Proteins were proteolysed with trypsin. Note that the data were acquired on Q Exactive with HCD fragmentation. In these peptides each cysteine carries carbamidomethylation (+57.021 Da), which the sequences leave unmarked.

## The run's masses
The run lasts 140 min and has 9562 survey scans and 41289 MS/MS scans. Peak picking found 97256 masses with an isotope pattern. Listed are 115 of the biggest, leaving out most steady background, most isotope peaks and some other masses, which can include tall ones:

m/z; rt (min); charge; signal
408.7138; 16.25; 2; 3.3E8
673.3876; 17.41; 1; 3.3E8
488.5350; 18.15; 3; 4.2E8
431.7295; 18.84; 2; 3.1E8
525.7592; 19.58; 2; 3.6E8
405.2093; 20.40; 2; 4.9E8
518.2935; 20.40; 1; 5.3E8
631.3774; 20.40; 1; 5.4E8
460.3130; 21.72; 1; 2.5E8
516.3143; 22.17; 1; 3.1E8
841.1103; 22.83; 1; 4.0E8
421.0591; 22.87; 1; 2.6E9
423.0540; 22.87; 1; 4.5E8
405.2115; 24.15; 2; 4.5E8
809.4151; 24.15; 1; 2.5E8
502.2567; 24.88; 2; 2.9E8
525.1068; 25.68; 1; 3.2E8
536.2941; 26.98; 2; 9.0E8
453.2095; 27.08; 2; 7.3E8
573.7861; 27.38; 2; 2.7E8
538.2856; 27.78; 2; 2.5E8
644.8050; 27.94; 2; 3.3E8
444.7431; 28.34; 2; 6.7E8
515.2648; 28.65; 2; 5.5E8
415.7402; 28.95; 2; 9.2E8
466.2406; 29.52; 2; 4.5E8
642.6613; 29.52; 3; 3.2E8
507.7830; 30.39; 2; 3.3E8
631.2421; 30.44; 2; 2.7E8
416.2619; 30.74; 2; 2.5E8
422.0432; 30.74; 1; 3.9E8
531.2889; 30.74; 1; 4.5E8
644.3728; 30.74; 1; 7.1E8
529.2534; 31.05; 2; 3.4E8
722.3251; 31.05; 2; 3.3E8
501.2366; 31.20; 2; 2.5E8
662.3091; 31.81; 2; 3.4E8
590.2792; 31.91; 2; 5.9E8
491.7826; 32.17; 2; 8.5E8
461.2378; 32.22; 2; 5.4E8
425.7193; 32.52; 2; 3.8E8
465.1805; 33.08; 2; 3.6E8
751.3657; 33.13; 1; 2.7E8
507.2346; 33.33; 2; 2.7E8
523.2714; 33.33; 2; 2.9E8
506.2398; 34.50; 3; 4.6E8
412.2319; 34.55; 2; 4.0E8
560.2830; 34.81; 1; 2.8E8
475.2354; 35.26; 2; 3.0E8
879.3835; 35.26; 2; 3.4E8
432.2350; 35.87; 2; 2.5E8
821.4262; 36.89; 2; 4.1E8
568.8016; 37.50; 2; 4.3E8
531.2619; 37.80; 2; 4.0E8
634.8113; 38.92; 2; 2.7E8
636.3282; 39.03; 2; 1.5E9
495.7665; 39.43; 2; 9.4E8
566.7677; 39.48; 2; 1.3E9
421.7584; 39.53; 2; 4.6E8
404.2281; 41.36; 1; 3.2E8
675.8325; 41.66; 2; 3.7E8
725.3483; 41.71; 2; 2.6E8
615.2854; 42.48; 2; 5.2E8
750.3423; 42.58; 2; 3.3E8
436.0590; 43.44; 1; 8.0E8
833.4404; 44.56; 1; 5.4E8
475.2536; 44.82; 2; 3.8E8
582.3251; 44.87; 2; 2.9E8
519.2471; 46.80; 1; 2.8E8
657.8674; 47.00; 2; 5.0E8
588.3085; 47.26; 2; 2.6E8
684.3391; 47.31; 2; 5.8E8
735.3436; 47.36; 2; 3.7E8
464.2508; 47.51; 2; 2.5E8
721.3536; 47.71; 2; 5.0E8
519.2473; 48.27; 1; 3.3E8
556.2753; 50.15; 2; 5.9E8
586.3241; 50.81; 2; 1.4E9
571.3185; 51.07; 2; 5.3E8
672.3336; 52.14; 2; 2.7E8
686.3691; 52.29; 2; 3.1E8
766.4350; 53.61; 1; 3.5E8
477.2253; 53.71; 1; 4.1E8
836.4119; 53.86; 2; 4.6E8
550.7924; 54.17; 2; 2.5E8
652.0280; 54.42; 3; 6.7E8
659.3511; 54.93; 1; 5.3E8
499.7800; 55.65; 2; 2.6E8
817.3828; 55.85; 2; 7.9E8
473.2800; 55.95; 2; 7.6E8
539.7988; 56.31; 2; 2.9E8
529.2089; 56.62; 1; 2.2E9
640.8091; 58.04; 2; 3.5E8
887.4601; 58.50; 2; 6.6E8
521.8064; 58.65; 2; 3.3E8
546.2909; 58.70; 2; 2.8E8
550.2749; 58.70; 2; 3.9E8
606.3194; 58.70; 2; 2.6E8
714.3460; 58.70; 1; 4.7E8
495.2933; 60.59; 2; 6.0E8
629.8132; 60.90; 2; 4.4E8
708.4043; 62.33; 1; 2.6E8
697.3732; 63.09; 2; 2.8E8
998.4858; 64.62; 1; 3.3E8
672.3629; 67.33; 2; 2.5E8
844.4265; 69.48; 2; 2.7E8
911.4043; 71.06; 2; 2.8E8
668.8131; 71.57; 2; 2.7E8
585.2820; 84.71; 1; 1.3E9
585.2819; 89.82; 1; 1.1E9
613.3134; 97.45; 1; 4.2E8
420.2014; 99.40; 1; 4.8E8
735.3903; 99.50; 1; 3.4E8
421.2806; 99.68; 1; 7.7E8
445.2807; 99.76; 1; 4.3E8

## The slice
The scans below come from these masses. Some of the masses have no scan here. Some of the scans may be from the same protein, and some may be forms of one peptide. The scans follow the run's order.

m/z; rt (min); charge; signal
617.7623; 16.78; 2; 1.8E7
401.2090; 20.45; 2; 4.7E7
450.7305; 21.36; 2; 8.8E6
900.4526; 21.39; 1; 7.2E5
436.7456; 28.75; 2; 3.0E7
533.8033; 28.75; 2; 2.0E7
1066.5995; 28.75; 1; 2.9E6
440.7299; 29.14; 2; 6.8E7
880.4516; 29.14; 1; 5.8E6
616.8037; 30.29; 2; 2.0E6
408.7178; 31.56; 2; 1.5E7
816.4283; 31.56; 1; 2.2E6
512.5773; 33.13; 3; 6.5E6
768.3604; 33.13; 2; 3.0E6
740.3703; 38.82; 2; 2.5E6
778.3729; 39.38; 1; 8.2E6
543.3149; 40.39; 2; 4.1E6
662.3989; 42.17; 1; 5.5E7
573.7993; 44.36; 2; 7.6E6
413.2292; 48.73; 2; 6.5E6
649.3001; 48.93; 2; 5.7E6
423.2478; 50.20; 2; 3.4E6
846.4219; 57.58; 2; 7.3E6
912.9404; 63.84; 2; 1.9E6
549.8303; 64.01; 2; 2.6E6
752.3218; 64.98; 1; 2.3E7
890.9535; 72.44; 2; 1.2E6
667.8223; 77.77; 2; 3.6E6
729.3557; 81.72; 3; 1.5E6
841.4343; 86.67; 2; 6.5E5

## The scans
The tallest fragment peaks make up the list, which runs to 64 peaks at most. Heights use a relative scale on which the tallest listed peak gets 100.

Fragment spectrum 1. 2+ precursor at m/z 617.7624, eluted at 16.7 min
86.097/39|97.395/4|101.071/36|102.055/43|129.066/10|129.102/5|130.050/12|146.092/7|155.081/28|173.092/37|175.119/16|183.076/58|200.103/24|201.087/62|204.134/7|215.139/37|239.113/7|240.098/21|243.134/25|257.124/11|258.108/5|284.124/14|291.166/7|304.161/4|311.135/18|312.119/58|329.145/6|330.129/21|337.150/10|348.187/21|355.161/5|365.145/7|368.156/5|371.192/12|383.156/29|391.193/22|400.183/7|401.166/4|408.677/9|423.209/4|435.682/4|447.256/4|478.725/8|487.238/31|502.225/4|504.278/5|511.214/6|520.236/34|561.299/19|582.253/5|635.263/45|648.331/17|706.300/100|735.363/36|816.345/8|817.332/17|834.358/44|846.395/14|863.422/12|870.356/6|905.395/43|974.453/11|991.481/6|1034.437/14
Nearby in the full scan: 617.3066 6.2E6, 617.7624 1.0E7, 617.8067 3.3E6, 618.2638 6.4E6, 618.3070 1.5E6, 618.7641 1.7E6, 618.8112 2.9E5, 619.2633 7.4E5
Potential peptides:
- AEEAEASENER (medium, 65%)
- AEAEEASENER (very low, 10%)
Annotated peaks, assuming the first:
- imm. E, 102.055
- a2+, 173.092
- y1+, 175.119
- b2-H2O+, 183.076
- b2+, 201.087
- y2+, 304.161
- b3-H2O+, 312.119
- b3+, 330.129
- b4-H2O+, 383.156
- b4+, 401.166
- y7-H2O++, 408.677
- y7-H2O+, 816.345
- y7+, 834.358
- y8+, 905.395
- y9+, 1034.437
Apparently also in the isolation window: IEQQSSGGVGSGK (2+), giving y2+ 204.134, b2+ 243.134, y3+ 291.166, y4+ 348.187, b3+ 371.192, y5+ 447.256, y6+ 504.278, y7+ 561.299, y8+ 648.331, y9+ 735.363, y10+ 863.422, y11+ 991.481

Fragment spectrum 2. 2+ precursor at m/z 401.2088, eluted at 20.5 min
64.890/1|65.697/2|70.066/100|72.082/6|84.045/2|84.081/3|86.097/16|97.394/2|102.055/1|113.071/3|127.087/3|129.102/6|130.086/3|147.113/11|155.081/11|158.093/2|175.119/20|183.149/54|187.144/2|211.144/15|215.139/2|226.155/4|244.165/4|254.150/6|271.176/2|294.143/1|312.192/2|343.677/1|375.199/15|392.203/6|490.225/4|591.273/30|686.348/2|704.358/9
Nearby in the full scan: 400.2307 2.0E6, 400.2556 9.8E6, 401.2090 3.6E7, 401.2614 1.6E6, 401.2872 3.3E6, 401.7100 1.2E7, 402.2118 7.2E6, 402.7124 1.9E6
Potential peptides:
- PLTDAER (medium, 80%)
Annotated peaks:
- imm. P, 70.066
- imm. E-H2O, 84.045
- imm. L/I, 86.097
- imm. E, 102.055
- y1-NH3+, 158.093
- y1+, 175.119
- a2+, 183.149
- int LT-CO, 187.144
- b2+, 211.144
- int LT, 215.139
- b3+, 312.192
- y6-H2O++, 343.677
- y3+, 375.199
- p-H2O++, 392.203
- y4+, 490.225
- y5+, 591.273
- y6-H2O+, 686.348
- y6+, 704.358

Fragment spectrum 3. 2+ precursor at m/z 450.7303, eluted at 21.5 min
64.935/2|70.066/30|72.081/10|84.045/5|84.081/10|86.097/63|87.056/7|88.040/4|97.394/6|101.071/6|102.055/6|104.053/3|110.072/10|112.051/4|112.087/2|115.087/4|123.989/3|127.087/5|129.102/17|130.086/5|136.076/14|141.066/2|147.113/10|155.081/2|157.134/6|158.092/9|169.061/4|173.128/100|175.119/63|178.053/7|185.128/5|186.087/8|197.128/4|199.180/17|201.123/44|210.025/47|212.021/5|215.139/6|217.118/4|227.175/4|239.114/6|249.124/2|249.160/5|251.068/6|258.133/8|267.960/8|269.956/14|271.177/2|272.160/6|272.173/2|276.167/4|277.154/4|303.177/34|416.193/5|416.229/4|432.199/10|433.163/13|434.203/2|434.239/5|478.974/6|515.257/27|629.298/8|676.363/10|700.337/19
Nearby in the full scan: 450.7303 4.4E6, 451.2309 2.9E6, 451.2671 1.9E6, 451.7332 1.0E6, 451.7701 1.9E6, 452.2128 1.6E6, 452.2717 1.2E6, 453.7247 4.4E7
Potential peptides:
- SLANPDQR (fairly high, 95%)
Annotated peaks:
- imm. P, 70.066
- imm. Q-NH3, 84.045
- imm. L/I, 86.097
- imm. N, 87.056
- imm. D, 88.040
- imm. Q, 101.071
- imm. R-NH3, 112.087
- int LA-CO, 157.134
- y1-NH3+, 158.092
- a2+, 173.128
- y1+, 175.119
- int LA, 185.128
- int AN, 186.087
- b2+, 201.123
- y4-H2O++, 249.124
- y4++, 258.133
- b3+, 272.160
- y2+, 303.177
- y4+, 515.257
- y5+, 629.298
- y6+, 700.337

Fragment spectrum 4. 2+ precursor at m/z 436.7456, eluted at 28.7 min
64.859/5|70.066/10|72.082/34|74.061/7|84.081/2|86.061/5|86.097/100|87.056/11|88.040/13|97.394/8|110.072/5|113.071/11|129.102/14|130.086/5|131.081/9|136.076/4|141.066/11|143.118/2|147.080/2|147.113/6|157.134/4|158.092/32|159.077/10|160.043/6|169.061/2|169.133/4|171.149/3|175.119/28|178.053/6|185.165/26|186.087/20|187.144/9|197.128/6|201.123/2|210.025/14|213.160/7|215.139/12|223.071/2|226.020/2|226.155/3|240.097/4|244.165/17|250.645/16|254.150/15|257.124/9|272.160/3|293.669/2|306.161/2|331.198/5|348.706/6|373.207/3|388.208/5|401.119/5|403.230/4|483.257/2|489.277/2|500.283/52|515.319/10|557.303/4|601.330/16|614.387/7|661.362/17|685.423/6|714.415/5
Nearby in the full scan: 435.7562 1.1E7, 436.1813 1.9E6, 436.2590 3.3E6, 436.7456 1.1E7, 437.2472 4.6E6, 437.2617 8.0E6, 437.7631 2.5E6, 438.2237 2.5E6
Potential peptides:
- SALTPDLR (high, 98%)
Annotated peaks:
- imm. P, 70.066
- imm. T, 74.061
- imm. L/I, 86.097
- imm. D, 88.040
- a2+, 131.081
- b2-H2O+, 141.066
- y1-NH3+, 158.092
- b2+, 159.077
- y1+, 175.119
- int LT-CO, 187.144
- int LT-H2O, 197.128
- int LT, 215.139
- a3+, 244.165
- y4++, 250.645
- b3-H2O+, 254.150
- b3+, 272.160
- y6-H2O++, 348.706
- b4+, 373.207
- y3+, 403.230
- y4-NH3+, 483.257
- y4+, 500.283
- y5+, 601.330
- y6+, 714.415

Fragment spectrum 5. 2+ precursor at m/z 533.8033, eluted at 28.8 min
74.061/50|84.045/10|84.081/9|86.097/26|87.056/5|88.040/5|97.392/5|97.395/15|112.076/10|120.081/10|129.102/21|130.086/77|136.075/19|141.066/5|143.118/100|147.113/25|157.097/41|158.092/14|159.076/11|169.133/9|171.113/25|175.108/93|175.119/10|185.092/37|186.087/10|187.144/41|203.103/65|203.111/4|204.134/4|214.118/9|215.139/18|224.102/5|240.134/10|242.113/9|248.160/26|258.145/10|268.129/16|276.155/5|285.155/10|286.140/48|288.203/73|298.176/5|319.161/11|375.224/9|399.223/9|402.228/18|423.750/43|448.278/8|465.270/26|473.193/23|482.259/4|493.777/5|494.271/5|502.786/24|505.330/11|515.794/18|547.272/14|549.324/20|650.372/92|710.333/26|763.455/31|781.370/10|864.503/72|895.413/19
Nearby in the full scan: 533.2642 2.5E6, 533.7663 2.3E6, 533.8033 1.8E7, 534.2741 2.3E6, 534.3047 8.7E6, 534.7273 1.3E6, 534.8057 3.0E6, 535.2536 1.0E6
Potential peptides:
- TLTTTTTTVK (fairly high, 90%)
Annotated peaks:
- a1+, 74.061
- imm. K-NH3, 84.081
- imm. L/I, 86.097
- y1-H2O+, 129.102
- y1-NH3+, 130.086
- y1+, 147.113
- a2+, 187.144
- b2+, 215.139
- b3-H2O+, 298.176
- b4-H2O+, 399.223
- y4+, 448.278
- y5+, 549.324
- y6+, 650.372

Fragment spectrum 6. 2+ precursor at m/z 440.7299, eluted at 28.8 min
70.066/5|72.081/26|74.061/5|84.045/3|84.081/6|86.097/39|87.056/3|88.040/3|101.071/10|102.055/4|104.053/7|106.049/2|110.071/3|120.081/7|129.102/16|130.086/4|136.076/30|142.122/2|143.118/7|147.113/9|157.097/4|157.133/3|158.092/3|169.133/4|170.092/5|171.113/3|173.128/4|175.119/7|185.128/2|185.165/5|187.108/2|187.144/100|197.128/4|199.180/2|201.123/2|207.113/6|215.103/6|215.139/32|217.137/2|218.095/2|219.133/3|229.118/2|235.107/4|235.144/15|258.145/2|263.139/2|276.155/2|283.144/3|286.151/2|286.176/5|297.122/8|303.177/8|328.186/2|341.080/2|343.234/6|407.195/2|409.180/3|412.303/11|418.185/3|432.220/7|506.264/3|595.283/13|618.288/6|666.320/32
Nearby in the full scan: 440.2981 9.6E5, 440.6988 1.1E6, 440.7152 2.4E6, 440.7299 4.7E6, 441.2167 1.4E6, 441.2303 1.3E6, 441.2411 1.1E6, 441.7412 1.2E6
Potential peptides:
- TLAYEAGR (high, 99%)
Annotated peaks:
- a1+, 74.061
- imm. E-H2O, 84.045
- imm. L/I, 86.097
- imm. E, 102.055
- imm. Y, 136.076
- int LA-CO, 157.133
- y1-NH3+, 158.092
- y1+, 175.119
- int LA, 185.128
- a2+, 187.144
- b2-H2O+, 197.128
- int AY-CO, 207.113
- b2+, 215.139
- int AY, 235.107
- y3-NH3+, 286.151
- b3+, 286.176
- y3+, 303.177
- y4+, 432.220
- y5+, 595.283
- y6+, 666.320

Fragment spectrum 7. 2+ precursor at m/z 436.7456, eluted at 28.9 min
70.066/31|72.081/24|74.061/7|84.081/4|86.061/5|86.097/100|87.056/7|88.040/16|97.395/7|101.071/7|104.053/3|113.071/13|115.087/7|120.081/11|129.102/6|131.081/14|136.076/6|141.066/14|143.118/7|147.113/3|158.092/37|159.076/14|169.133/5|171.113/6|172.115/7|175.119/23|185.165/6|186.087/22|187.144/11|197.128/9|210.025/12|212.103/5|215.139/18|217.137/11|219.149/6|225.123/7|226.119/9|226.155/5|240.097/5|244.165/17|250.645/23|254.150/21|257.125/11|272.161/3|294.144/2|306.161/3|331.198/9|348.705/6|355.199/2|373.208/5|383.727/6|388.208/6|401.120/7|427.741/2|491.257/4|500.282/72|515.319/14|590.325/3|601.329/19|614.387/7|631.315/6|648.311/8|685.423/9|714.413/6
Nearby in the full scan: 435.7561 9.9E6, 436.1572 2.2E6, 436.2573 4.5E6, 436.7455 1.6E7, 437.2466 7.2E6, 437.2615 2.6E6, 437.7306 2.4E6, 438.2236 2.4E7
The same precursor as scan 4 and at about the same time. The peaks in common include that scan's b2+, b3+, b4+, y1+, y4+, y4++, y5+ and y6+.
Potential peptides:
- SALTPDLR (fairly high, 95%)
Annotated peaks:
- imm. P, 70.066
- imm. T, 74.061
- imm. L/I, 86.097
- imm. D, 88.040
- a2+, 131.081
- b2-H2O+, 141.066
- y1-NH3+, 158.092
- b2+, 159.076
- y1+, 175.119
- int LT-CO, 187.144
- int LT-H2O, 197.128
- int LT, 215.139
- a3+, 244.165
- y4++, 250.645
- b3-H2O+, 254.150
- b3+, 272.161
- y6-H2O++, 348.705
- b4-H2O+, 355.199
- b4+, 373.208
- p-H2O++, 427.741
- y4+, 500.282
- y5+, 601.329
- y6+, 714.413

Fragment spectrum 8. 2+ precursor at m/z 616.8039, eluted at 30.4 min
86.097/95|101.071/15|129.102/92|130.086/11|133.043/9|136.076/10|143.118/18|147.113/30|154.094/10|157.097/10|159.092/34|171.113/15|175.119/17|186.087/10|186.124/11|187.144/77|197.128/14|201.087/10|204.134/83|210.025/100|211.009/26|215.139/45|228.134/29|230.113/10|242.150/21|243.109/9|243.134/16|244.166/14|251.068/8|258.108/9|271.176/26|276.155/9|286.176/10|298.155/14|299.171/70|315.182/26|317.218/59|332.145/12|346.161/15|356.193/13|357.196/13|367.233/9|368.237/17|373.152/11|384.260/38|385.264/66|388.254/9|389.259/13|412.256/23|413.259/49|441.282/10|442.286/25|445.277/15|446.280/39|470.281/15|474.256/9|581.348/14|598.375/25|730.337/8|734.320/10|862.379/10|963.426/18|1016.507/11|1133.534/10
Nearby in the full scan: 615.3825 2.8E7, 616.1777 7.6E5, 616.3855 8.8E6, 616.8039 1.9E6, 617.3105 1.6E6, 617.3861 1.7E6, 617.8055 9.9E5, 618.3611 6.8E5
Potential peptides:
- VGITDDEEINK (fairly high, 90%)
Annotated peaks:
- imm. L/I, 86.097
- a2+, 129.102
- y1-NH3+, 130.086
- y1+, 147.113
- b2+, 157.097
- y7+, 862.379
- y8+, 963.426
- y10+, 1133.534

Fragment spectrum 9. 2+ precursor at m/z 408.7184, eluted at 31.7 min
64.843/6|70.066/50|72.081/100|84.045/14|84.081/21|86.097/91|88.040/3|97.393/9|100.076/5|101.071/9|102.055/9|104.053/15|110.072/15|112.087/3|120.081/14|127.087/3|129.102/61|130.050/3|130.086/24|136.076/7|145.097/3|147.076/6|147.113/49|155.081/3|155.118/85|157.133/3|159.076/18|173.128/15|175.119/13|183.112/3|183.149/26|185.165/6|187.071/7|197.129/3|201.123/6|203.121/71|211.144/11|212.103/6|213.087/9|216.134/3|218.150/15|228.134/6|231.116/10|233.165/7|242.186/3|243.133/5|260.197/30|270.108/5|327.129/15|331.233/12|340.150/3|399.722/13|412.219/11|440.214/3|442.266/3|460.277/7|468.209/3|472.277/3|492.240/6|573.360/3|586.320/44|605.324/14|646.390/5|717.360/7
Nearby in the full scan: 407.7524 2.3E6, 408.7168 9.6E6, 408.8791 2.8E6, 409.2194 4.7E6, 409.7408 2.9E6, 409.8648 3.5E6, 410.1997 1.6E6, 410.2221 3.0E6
Potential peptides:
- VMGGPDIK (fairly high, 95%)
Annotated peaks:
- imm. P, 70.066
- imm. V, 72.081
- imm. K-NH3, 84.081
- imm. L/I, 86.097
- imm. D, 88.040
- imm. M, 104.053
- int GP-CO, 127.087
- y1-H2O+, 129.102
- y1-NH3+, 130.086
- y1+, 147.113
- int GP, 155.081
- a2+, 203.121
- int GGP, 212.103
- int PD, 213.087
- b2+, 231.116
- y2-H2O+, 242.186
- y2+, 260.197
- int GPD, 270.108
- int GGPD, 327.129
- y4+, 472.277
- y6+, 586.320
- y7+, 717.360

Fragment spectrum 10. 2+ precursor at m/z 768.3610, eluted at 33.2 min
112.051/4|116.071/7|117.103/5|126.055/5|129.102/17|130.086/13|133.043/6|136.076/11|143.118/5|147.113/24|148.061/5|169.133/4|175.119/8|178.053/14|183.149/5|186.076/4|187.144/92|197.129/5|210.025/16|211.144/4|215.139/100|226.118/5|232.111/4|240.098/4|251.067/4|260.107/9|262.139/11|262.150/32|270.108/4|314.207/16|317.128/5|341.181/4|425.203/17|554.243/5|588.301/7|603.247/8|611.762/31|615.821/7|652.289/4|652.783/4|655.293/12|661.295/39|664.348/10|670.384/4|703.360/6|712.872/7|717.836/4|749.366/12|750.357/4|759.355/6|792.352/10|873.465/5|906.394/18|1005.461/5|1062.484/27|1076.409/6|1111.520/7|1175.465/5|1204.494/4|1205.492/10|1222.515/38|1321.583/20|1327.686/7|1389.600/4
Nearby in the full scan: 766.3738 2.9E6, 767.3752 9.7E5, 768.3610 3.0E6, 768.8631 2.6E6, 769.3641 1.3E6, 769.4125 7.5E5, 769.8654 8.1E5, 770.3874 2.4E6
Potential peptides:
- TLVCGVNHTEYDK (high, 99%)
Annotated peaks:
- y1-H2O+, 129.102
- y1-NH3+, 130.086
- imm. C(cam), 133.043
- imm. Y, 136.076
- y1+, 147.113
- a2+, 187.144
- b2-H2O+, 197.129
- b2+, 215.139
- int VC-CO, 232.111
- int VC, 260.107
- y2+, 262.139
- b3+, 314.207
- int VCG, 317.128
- y3+, 425.203
- y4+, 554.243
- y10-NH3++, 603.247
- y10++, 611.762
- y11-H2O++, 652.289
- y11-NH3++, 652.783
- y5+, 655.293
- y11++, 661.295
- y12++, 717.836
- p-H2O++, 759.355
- y6+, 792.352
- y7+, 906.394
- y8+, 1005.461
- y9+, 1062.484
- b10+, 1111.520
- y10-H2O+, 1204.494
- y10-NH3+, 1205.492
- y10+, 1222.515
- y11+, 1321.583
- b12+, 1389.600

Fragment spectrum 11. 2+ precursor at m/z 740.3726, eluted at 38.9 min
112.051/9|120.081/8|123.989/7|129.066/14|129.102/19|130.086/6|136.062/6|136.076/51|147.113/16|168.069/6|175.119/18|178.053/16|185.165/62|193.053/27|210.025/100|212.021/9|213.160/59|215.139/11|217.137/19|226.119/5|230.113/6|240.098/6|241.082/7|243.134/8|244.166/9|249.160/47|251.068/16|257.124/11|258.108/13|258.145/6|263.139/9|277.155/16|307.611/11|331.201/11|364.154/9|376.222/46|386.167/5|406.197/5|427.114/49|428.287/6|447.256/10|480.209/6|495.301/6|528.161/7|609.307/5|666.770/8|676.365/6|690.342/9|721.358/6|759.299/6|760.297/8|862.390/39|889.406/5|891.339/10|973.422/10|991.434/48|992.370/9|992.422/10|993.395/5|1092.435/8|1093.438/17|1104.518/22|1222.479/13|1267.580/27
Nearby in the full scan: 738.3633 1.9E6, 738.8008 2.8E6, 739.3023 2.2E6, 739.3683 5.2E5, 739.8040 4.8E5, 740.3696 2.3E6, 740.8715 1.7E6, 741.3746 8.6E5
Potential peptides:
- KDPSFDLTAETQK (very low, 35%)
Annotated peaks:
- imm. F, 120.081
- y1-H2O+, 129.102
- y1-NH3+, 130.086
- y1+, 147.113
- b2-H2O+, 226.119
- y2-NH3+, 258.145
- y3+, 376.222
- b10+, 1104.518

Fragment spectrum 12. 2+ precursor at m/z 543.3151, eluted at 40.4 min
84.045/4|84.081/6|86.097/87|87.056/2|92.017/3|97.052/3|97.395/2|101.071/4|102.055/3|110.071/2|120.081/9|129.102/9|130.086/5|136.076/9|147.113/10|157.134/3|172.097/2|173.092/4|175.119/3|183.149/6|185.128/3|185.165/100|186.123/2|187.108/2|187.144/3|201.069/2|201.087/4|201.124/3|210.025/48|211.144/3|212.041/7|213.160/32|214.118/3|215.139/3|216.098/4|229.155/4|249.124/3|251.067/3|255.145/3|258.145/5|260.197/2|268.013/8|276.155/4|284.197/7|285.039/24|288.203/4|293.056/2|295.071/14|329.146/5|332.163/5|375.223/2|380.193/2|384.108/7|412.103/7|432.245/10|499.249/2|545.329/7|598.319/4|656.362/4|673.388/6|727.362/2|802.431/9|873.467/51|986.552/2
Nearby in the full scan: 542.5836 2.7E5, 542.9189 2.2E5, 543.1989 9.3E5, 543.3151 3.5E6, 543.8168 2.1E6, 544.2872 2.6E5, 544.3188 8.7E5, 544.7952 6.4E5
Potential peptides:
- VIAEQLGVEK (high, 99%)
Annotated peaks:
- imm. E-H2O, 84.045
- imm. K-NH3, 84.081
- imm. L/I, 86.097
- imm. Q, 101.071
- imm. E, 102.055
- y1-H2O+, 129.102
- y1-NH3+, 130.086
- y1+, 147.113
- int IA-CO, 157.134
- int AE-CO, 173.092
- int IA, 185.128
- a2+, 185.165
- int AE, 201.087
- b2+, 213.160
- y2-H2O+, 258.145
- y2+, 276.155
- b3+, 284.197
- int AEQ, 329.146
- y3+, 375.223
- y4+, 432.245
- y5+, 545.329
- y6-NH3+, 656.362
- y6+, 673.388
- y7+, 802.431
- y8+, 873.467
- y9+, 986.552

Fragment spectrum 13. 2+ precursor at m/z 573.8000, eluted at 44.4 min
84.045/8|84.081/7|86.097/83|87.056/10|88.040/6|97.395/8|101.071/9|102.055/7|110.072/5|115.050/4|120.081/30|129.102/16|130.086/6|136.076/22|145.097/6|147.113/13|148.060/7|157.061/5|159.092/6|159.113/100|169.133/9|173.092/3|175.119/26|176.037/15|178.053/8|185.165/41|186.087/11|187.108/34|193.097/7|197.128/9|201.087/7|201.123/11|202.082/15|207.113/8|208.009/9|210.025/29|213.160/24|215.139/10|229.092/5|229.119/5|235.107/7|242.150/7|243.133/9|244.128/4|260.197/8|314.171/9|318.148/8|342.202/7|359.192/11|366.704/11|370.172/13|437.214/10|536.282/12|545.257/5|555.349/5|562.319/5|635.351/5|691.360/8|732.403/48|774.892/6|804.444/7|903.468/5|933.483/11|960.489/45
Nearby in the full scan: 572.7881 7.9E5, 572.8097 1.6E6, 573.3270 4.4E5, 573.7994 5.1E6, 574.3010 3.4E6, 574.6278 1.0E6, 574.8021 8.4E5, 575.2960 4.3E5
Potential peptides:
- SVGGNPVVFDR (high, 99%)
Annotated peaks:
- imm. N, 87.056
- imm. D, 88.040
- imm. F, 120.081
- a2+, 159.113
- y1+, 175.119
- b2+, 187.108
- int GGN, 229.092
- b3+, 244.128
- y6++, 366.704
- y3+, 437.214
- y4+, 536.282
- y5+, 635.351
- y6+, 732.403
- y8+, 903.468
- y9+, 960.489

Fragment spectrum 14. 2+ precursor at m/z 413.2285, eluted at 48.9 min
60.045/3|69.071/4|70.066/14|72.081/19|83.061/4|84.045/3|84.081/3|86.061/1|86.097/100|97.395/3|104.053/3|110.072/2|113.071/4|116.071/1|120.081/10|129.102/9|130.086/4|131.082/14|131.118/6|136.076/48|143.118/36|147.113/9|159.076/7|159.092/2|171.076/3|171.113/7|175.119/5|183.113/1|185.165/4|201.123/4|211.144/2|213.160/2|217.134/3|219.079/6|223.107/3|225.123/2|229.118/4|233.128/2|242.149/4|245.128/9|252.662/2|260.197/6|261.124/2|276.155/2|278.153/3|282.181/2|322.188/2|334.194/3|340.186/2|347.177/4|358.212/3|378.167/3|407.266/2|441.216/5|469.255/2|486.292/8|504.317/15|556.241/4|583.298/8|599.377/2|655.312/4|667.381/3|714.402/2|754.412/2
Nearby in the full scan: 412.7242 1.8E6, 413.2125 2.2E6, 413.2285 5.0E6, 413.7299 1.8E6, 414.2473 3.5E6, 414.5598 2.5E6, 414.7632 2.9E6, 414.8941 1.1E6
Potential peptides:
- ASYPFIK (low, 45%)
- ASYPFLK (low, 45%)
Annotated peaks, assuming the first:
- imm. S, 60.045
- imm. P, 70.066
- imm. K-NH3, 84.081
- imm. L/I, 86.097
- imm. F, 120.081
- y1-H2O+, 129.102
- y1-NH3+, 130.086
- a2+, 131.082
- imm. Y, 136.076
- y1+, 147.113
- b2+, 159.076
- int PF-CO, 217.134
- int YP-CO, 233.128
- int PF, 245.128
- y4++, 252.662
- y2+, 260.197
- int YP, 261.124
- y5++, 334.194
- int PFI, 358.212
- y3+, 407.266
- y4+, 504.317
- y5+, 667.381
- y6+, 754.412

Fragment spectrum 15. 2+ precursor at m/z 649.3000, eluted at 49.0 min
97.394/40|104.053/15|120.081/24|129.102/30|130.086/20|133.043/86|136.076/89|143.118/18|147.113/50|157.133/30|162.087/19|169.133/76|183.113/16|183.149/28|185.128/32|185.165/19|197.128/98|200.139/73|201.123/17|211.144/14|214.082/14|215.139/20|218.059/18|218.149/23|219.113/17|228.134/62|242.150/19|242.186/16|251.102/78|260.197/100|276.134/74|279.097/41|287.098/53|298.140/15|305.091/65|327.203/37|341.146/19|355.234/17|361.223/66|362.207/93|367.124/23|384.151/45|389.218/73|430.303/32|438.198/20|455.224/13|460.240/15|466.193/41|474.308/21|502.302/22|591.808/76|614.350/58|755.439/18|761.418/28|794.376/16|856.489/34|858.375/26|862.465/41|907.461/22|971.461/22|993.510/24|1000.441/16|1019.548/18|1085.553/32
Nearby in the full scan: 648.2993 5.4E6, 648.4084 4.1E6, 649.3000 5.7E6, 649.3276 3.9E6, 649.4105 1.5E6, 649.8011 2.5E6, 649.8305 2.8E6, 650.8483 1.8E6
Potential peptides: no confident match

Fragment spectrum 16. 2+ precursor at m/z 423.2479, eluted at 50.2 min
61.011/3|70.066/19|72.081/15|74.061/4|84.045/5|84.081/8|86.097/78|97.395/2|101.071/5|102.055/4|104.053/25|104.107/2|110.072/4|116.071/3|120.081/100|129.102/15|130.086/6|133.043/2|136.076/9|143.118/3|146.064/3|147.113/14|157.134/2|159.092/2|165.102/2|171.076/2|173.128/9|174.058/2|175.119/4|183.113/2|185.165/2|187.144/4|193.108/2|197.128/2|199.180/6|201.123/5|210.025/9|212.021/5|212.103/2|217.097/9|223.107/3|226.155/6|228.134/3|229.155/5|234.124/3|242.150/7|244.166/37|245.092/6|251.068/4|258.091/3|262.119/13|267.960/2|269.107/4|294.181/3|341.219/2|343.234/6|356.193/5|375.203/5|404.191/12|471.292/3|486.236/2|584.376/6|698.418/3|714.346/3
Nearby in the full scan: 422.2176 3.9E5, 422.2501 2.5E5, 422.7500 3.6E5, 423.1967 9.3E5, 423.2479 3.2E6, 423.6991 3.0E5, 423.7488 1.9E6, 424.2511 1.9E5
Potential peptides:
- FNLQVPK (low, 50%)
- FNIQVPK (low, 50%)
Annotated peaks, assuming the first:
- imm. P, 70.066
- imm. V, 72.081
- imm. Q-NH3, 84.045
- imm. K-NH3, 84.081
- imm. L/I, 86.097
- imm. Q, 101.071
- imm. F, 120.081
- y1-H2O+, 129.102
- y1-NH3+, 130.086
- y1+, 147.113
- int VP, 197.128
- y2-H2O+, 226.155
- int NL, 228.134
- a2+, 234.124
- int LQ, 242.150
- y2+, 244.166
- b2-NH3+, 245.092
- b2+, 262.119
- int LQV, 341.219
- y3+, 343.234
- int NLQ, 356.193
- b3+, 375.203
- y4+, 471.292
- b4-NH3+, 486.236
- y5+, 584.376
- y6+, 698.418

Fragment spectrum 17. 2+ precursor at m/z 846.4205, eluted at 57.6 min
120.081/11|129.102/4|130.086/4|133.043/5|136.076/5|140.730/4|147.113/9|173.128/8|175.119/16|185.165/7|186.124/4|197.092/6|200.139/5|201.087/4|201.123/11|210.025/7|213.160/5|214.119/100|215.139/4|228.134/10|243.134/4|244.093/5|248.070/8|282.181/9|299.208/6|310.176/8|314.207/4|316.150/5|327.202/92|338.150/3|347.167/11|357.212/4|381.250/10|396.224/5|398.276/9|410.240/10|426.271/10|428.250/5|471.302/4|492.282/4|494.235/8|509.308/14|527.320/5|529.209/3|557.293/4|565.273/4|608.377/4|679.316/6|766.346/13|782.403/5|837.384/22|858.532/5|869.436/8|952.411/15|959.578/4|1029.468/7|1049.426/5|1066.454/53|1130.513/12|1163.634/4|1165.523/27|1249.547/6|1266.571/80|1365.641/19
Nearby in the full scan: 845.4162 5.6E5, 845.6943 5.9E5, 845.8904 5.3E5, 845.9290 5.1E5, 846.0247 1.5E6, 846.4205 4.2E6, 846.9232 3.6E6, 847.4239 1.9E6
Potential peptides:
- VNLVTVNDASNAFGDR (high, 99%)
Annotated peaks:
- imm. F, 120.081
- int VT-CO, 173.128
- y1+, 175.119
- int LV-CO, 185.165
- a2+, 186.124
- b2-NH3+, 197.092
- int NL-CO, 200.139
- int VT, 201.123
- int LV, 213.160
- b2+, 214.119
- int NL, 228.134
- a3+, 299.208
- b3-NH3+, 310.176
- int LVT, 314.207
- b3+, 327.202
- y3+, 347.167
- a4+, 398.276
- b4+, 426.271
- int NLVT, 428.250
- y4+, 494.235
- b5-H2O+, 509.308
- b5+, 527.320
- y5+, 565.273
- b6-H2O+, 608.377
- y6+, 679.316
- y7+, 766.346
- y8+, 837.384
- y9+, 952.411
- y10-NH3+, 1049.426
- y10+, 1066.454
- y11+, 1165.523
- y12-NH3+, 1249.547
- y12+, 1266.571
- y13+, 1365.641

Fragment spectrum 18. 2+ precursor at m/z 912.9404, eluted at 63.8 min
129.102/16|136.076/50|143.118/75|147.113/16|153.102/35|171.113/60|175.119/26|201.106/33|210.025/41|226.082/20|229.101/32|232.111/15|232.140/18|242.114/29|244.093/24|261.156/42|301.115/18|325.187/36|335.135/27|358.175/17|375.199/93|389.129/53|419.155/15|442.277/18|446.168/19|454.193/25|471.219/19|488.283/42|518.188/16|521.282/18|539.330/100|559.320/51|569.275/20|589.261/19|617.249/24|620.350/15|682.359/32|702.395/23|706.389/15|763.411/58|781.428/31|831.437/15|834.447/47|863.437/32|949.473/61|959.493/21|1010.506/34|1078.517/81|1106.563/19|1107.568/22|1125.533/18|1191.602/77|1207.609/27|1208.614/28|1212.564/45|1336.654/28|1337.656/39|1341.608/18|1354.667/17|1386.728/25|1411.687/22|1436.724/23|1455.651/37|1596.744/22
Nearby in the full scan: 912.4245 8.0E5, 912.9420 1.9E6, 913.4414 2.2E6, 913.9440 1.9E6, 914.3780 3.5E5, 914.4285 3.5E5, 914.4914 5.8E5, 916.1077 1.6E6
Potential peptides:
- AVENGYLEDAGFAINGGK (high, 99%)
Annotated peaks:
- y1-H2O+, 129.102
- imm. Y, 136.076
- a2+, 143.118
- y1+, 147.113
- b2-H2O+, 153.102
- b2+, 171.113
- int EN-H2O, 226.082
- int EN, 244.093
- y3+, 261.156
- int ENG, 301.115
- int NGY, 335.135
- y4-NH3+, 358.175
- y4+, 375.199
- b5-NH3+, 454.193
- b5+, 471.219
- y5+, 488.283
- y6+, 559.320
- y7+, 706.389
- y8+, 763.411
- y9+, 834.447
- y10+, 949.473
- y11+, 1078.517
- y12+, 1191.602
- y13-H2O+, 1336.654
- y13-H2O+ iso1, 1337.656
- y13+, 1354.667
- y14+, 1411.687

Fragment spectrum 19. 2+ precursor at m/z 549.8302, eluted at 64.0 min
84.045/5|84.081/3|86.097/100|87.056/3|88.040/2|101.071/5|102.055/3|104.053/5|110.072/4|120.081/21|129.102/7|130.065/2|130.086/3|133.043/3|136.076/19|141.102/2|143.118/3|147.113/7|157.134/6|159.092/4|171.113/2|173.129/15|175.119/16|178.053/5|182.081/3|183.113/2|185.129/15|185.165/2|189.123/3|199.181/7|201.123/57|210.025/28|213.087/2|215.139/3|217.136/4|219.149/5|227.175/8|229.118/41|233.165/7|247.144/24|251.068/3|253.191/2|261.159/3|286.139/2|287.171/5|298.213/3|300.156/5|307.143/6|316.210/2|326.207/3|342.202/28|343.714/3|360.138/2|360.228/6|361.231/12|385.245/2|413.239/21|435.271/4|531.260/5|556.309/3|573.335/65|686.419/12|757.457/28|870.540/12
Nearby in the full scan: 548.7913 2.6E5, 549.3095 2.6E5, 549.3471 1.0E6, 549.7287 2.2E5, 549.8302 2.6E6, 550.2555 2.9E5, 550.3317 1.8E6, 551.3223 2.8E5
Potential peptides:
- DIIAIPTSIR (high, 98%)
Annotated peaks:
- imm. L/I, 86.097
- a1+, 88.040
- int IA-CO, 157.134
- y1+, 175.119
- int IA, 185.129
- int II-CO, 199.181
- a2+, 201.123
- int II, 227.175
- b2+, 229.118
- int PTS, 286.139
- y5++, 287.171
- int IIA, 298.213
- b3+, 342.202
- y6++, 343.714
- a4+, 385.245
- b4+, 413.239
- y5-NH3+, 556.309
- y5+, 573.335
- y6+, 686.419
- y7+, 757.457
- y8+, 870.540

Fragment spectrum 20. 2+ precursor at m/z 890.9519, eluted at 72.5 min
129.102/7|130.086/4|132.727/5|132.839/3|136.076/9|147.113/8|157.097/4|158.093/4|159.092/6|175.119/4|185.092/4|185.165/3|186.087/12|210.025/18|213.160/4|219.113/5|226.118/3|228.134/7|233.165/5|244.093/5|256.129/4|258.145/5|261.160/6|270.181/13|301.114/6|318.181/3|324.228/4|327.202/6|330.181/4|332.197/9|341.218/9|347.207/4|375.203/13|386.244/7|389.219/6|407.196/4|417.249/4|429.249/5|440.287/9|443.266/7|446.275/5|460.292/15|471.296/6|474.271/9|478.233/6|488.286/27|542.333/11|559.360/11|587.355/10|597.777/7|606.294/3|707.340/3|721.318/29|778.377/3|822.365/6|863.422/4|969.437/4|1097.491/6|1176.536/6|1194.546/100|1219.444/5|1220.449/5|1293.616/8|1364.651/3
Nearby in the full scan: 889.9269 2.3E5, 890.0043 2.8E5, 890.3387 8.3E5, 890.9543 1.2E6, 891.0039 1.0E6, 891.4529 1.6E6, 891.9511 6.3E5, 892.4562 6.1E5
Potential peptides:
- GVLFAVPGAFTPTCSEK (high, 99%)
Annotated peaks:
- a2+, 129.102
- y1-NH3+, 130.086
- y1+, 147.113
- b2+, 157.097
- int VL-CO, 185.165
- int VL, 213.160
- int FA, 219.113
- int PGA, 226.118
- int LF-CO, 233.165
- y2-H2O+, 258.145
- int LF, 261.160
- b3+, 270.181
- int FAV, 318.181
- int LFA, 332.197
- b4+, 417.249
- a5+, 460.292
- b5+, 488.286
- a6+, 559.360
- b6+, 587.355
- y11++, 597.777
- y6+, 721.318
- y7+, 822.365
- y8+, 969.437
- y10+, 1097.491
- y11-H2O+, 1176.536
- y11+, 1194.546
- y12+, 1293.616
- y13+, 1364.651

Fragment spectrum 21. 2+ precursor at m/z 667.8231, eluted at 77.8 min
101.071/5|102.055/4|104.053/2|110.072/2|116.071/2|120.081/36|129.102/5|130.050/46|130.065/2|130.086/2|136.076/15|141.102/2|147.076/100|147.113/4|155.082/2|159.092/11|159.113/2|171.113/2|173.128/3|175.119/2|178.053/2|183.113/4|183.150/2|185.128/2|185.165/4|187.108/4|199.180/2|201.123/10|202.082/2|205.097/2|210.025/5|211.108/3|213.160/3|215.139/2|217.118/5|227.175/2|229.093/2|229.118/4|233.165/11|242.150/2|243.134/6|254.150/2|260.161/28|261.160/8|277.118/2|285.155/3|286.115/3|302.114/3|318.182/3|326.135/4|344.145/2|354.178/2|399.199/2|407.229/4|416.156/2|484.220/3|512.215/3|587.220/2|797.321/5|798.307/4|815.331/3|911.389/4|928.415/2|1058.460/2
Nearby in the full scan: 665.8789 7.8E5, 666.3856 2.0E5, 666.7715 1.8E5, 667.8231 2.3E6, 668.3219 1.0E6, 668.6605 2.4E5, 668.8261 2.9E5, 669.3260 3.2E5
Potential peptides:
- EVDWNNGIFLQ (high, 99%)
Annotated peaks:
- imm. Q, 101.071
- a1+, 102.055
- imm. F, 120.081
- y1-NH3+, 130.050
- y1+, 147.076
- imm. W, 159.092
- int GI, 171.113
- a2+, 201.123
- b2-H2O+, 211.108
- int NN, 229.093
- b2+, 229.118
- int IF-CO, 233.165
- y2-H2O+, 242.150
- y2-NH3+, 243.134
- y2+, 260.161
- int IF, 261.160
- int NGI, 285.155
- int NNG, 286.115
- int DW, 302.114
- int GIF, 318.182
- b3-H2O+, 326.135
- b3+, 344.145
- int NNGI, 399.199
- y3+, 407.229
- int DWN, 416.156
- b4-H2O+, 512.215
- b7-H2O+, 797.321
- b7-NH3+, 798.307
- b7+, 815.331
- b8-NH3+, 911.389
- b8+, 928.415
- b9-NH3+, 1058.460

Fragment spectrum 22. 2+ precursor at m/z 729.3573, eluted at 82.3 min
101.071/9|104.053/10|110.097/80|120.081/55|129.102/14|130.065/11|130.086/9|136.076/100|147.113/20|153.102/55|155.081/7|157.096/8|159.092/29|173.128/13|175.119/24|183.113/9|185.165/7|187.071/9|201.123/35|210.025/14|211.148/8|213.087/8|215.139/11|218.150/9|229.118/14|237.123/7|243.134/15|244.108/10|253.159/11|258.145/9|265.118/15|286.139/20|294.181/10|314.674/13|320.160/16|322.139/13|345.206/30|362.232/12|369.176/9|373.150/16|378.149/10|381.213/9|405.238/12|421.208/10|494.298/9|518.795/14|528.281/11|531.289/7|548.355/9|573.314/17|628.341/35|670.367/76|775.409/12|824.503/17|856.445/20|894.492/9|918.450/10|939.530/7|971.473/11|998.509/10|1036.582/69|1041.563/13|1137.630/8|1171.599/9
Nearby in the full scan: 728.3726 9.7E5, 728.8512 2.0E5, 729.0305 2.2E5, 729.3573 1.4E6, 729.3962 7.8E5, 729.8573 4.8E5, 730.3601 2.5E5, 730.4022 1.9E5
Potential peptides:
- WGELDWPPPFGR via the M+1 peak (high, 99%)
Annotated peaks:
- imm. F, 120.081
- imm. W, 159.092
- y1+, 175.119
- b2+, 244.108
- b3+, 373.150
- y5+, 573.314
- y6+, 670.367
- y7+, 856.445
- y8+, 971.473

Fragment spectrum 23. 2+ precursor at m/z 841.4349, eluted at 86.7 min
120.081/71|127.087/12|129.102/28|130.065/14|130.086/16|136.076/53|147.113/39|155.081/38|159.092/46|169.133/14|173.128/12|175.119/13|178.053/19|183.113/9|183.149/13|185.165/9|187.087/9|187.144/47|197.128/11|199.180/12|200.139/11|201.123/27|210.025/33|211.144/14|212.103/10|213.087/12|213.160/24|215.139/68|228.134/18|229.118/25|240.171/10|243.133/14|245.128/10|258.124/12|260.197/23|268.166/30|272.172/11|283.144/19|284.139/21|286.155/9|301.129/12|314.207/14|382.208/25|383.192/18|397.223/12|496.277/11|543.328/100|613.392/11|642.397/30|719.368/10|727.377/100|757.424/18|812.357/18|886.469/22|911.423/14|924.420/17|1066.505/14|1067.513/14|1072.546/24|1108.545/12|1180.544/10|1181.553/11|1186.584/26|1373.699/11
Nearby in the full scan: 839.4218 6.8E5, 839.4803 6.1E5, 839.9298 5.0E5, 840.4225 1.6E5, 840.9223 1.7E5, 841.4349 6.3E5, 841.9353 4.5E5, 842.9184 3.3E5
Potential peptides:
- IDPGLNWEDVPWLK (high, 99%)
Annotated peaks:
- y1-H2O+, 129.102
- y1-NH3+, 130.086
- y1+, 147.113
- imm. W, 159.092
- a2+, 201.123
- b2+, 229.118
- y2+, 260.197
- int PGL, 268.166
- int PGLN, 382.208
- b4+, 383.192
- int PWL, 397.223
- b5+, 496.277
- y4+, 543.328
- y5+, 642.397
- y12++, 727.377
- y6+, 757.424
- y7+, 886.469
- y8+, 1072.546
- y9+, 1186.584

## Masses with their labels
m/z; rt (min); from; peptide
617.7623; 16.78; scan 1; AEEAEASENER (uncertain)
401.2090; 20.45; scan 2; PLTDAER (uncertain)
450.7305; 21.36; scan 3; SLANPDQR
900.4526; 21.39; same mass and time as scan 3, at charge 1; SLANPDQR
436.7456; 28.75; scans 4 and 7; SALTPDLR
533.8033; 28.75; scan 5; TLTTTTTTVK
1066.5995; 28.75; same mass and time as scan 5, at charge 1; TLTTTTTTVK
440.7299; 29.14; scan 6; TLAYEAGR
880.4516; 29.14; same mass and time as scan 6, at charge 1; TLAYEAGR
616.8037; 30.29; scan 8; VGITDDEEINK
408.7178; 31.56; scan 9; VMGGPDIK
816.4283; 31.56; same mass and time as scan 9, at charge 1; VMGGPDIK
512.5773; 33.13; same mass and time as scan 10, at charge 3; TLVCGVNHTEYDK
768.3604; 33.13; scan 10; TLVCGVNHTEYDK
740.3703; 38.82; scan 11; KDPSFDLTAETQK (only a guess)
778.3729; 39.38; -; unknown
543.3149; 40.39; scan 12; VIAEQLGVEK
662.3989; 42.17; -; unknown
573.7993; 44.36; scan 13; SVGGNPVVFDR
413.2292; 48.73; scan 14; ASYPFIK (I or L uncertain)
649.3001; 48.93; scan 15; unknown
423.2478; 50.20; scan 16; FNLQVPK (I or L uncertain)
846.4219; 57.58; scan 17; VNLVTVNDASNAFGDR
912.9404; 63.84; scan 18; AVENGYLEDAGFAINGGK
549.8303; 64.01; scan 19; DIIAIPTSIR
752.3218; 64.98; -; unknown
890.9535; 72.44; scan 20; GVLFAVPGAFTPTCSEK
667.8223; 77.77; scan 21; EVDWNNGIFLQ
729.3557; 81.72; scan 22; WGELDWPPPFGR via the M+1 peak
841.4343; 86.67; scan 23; IDPGLNWEDVPWLK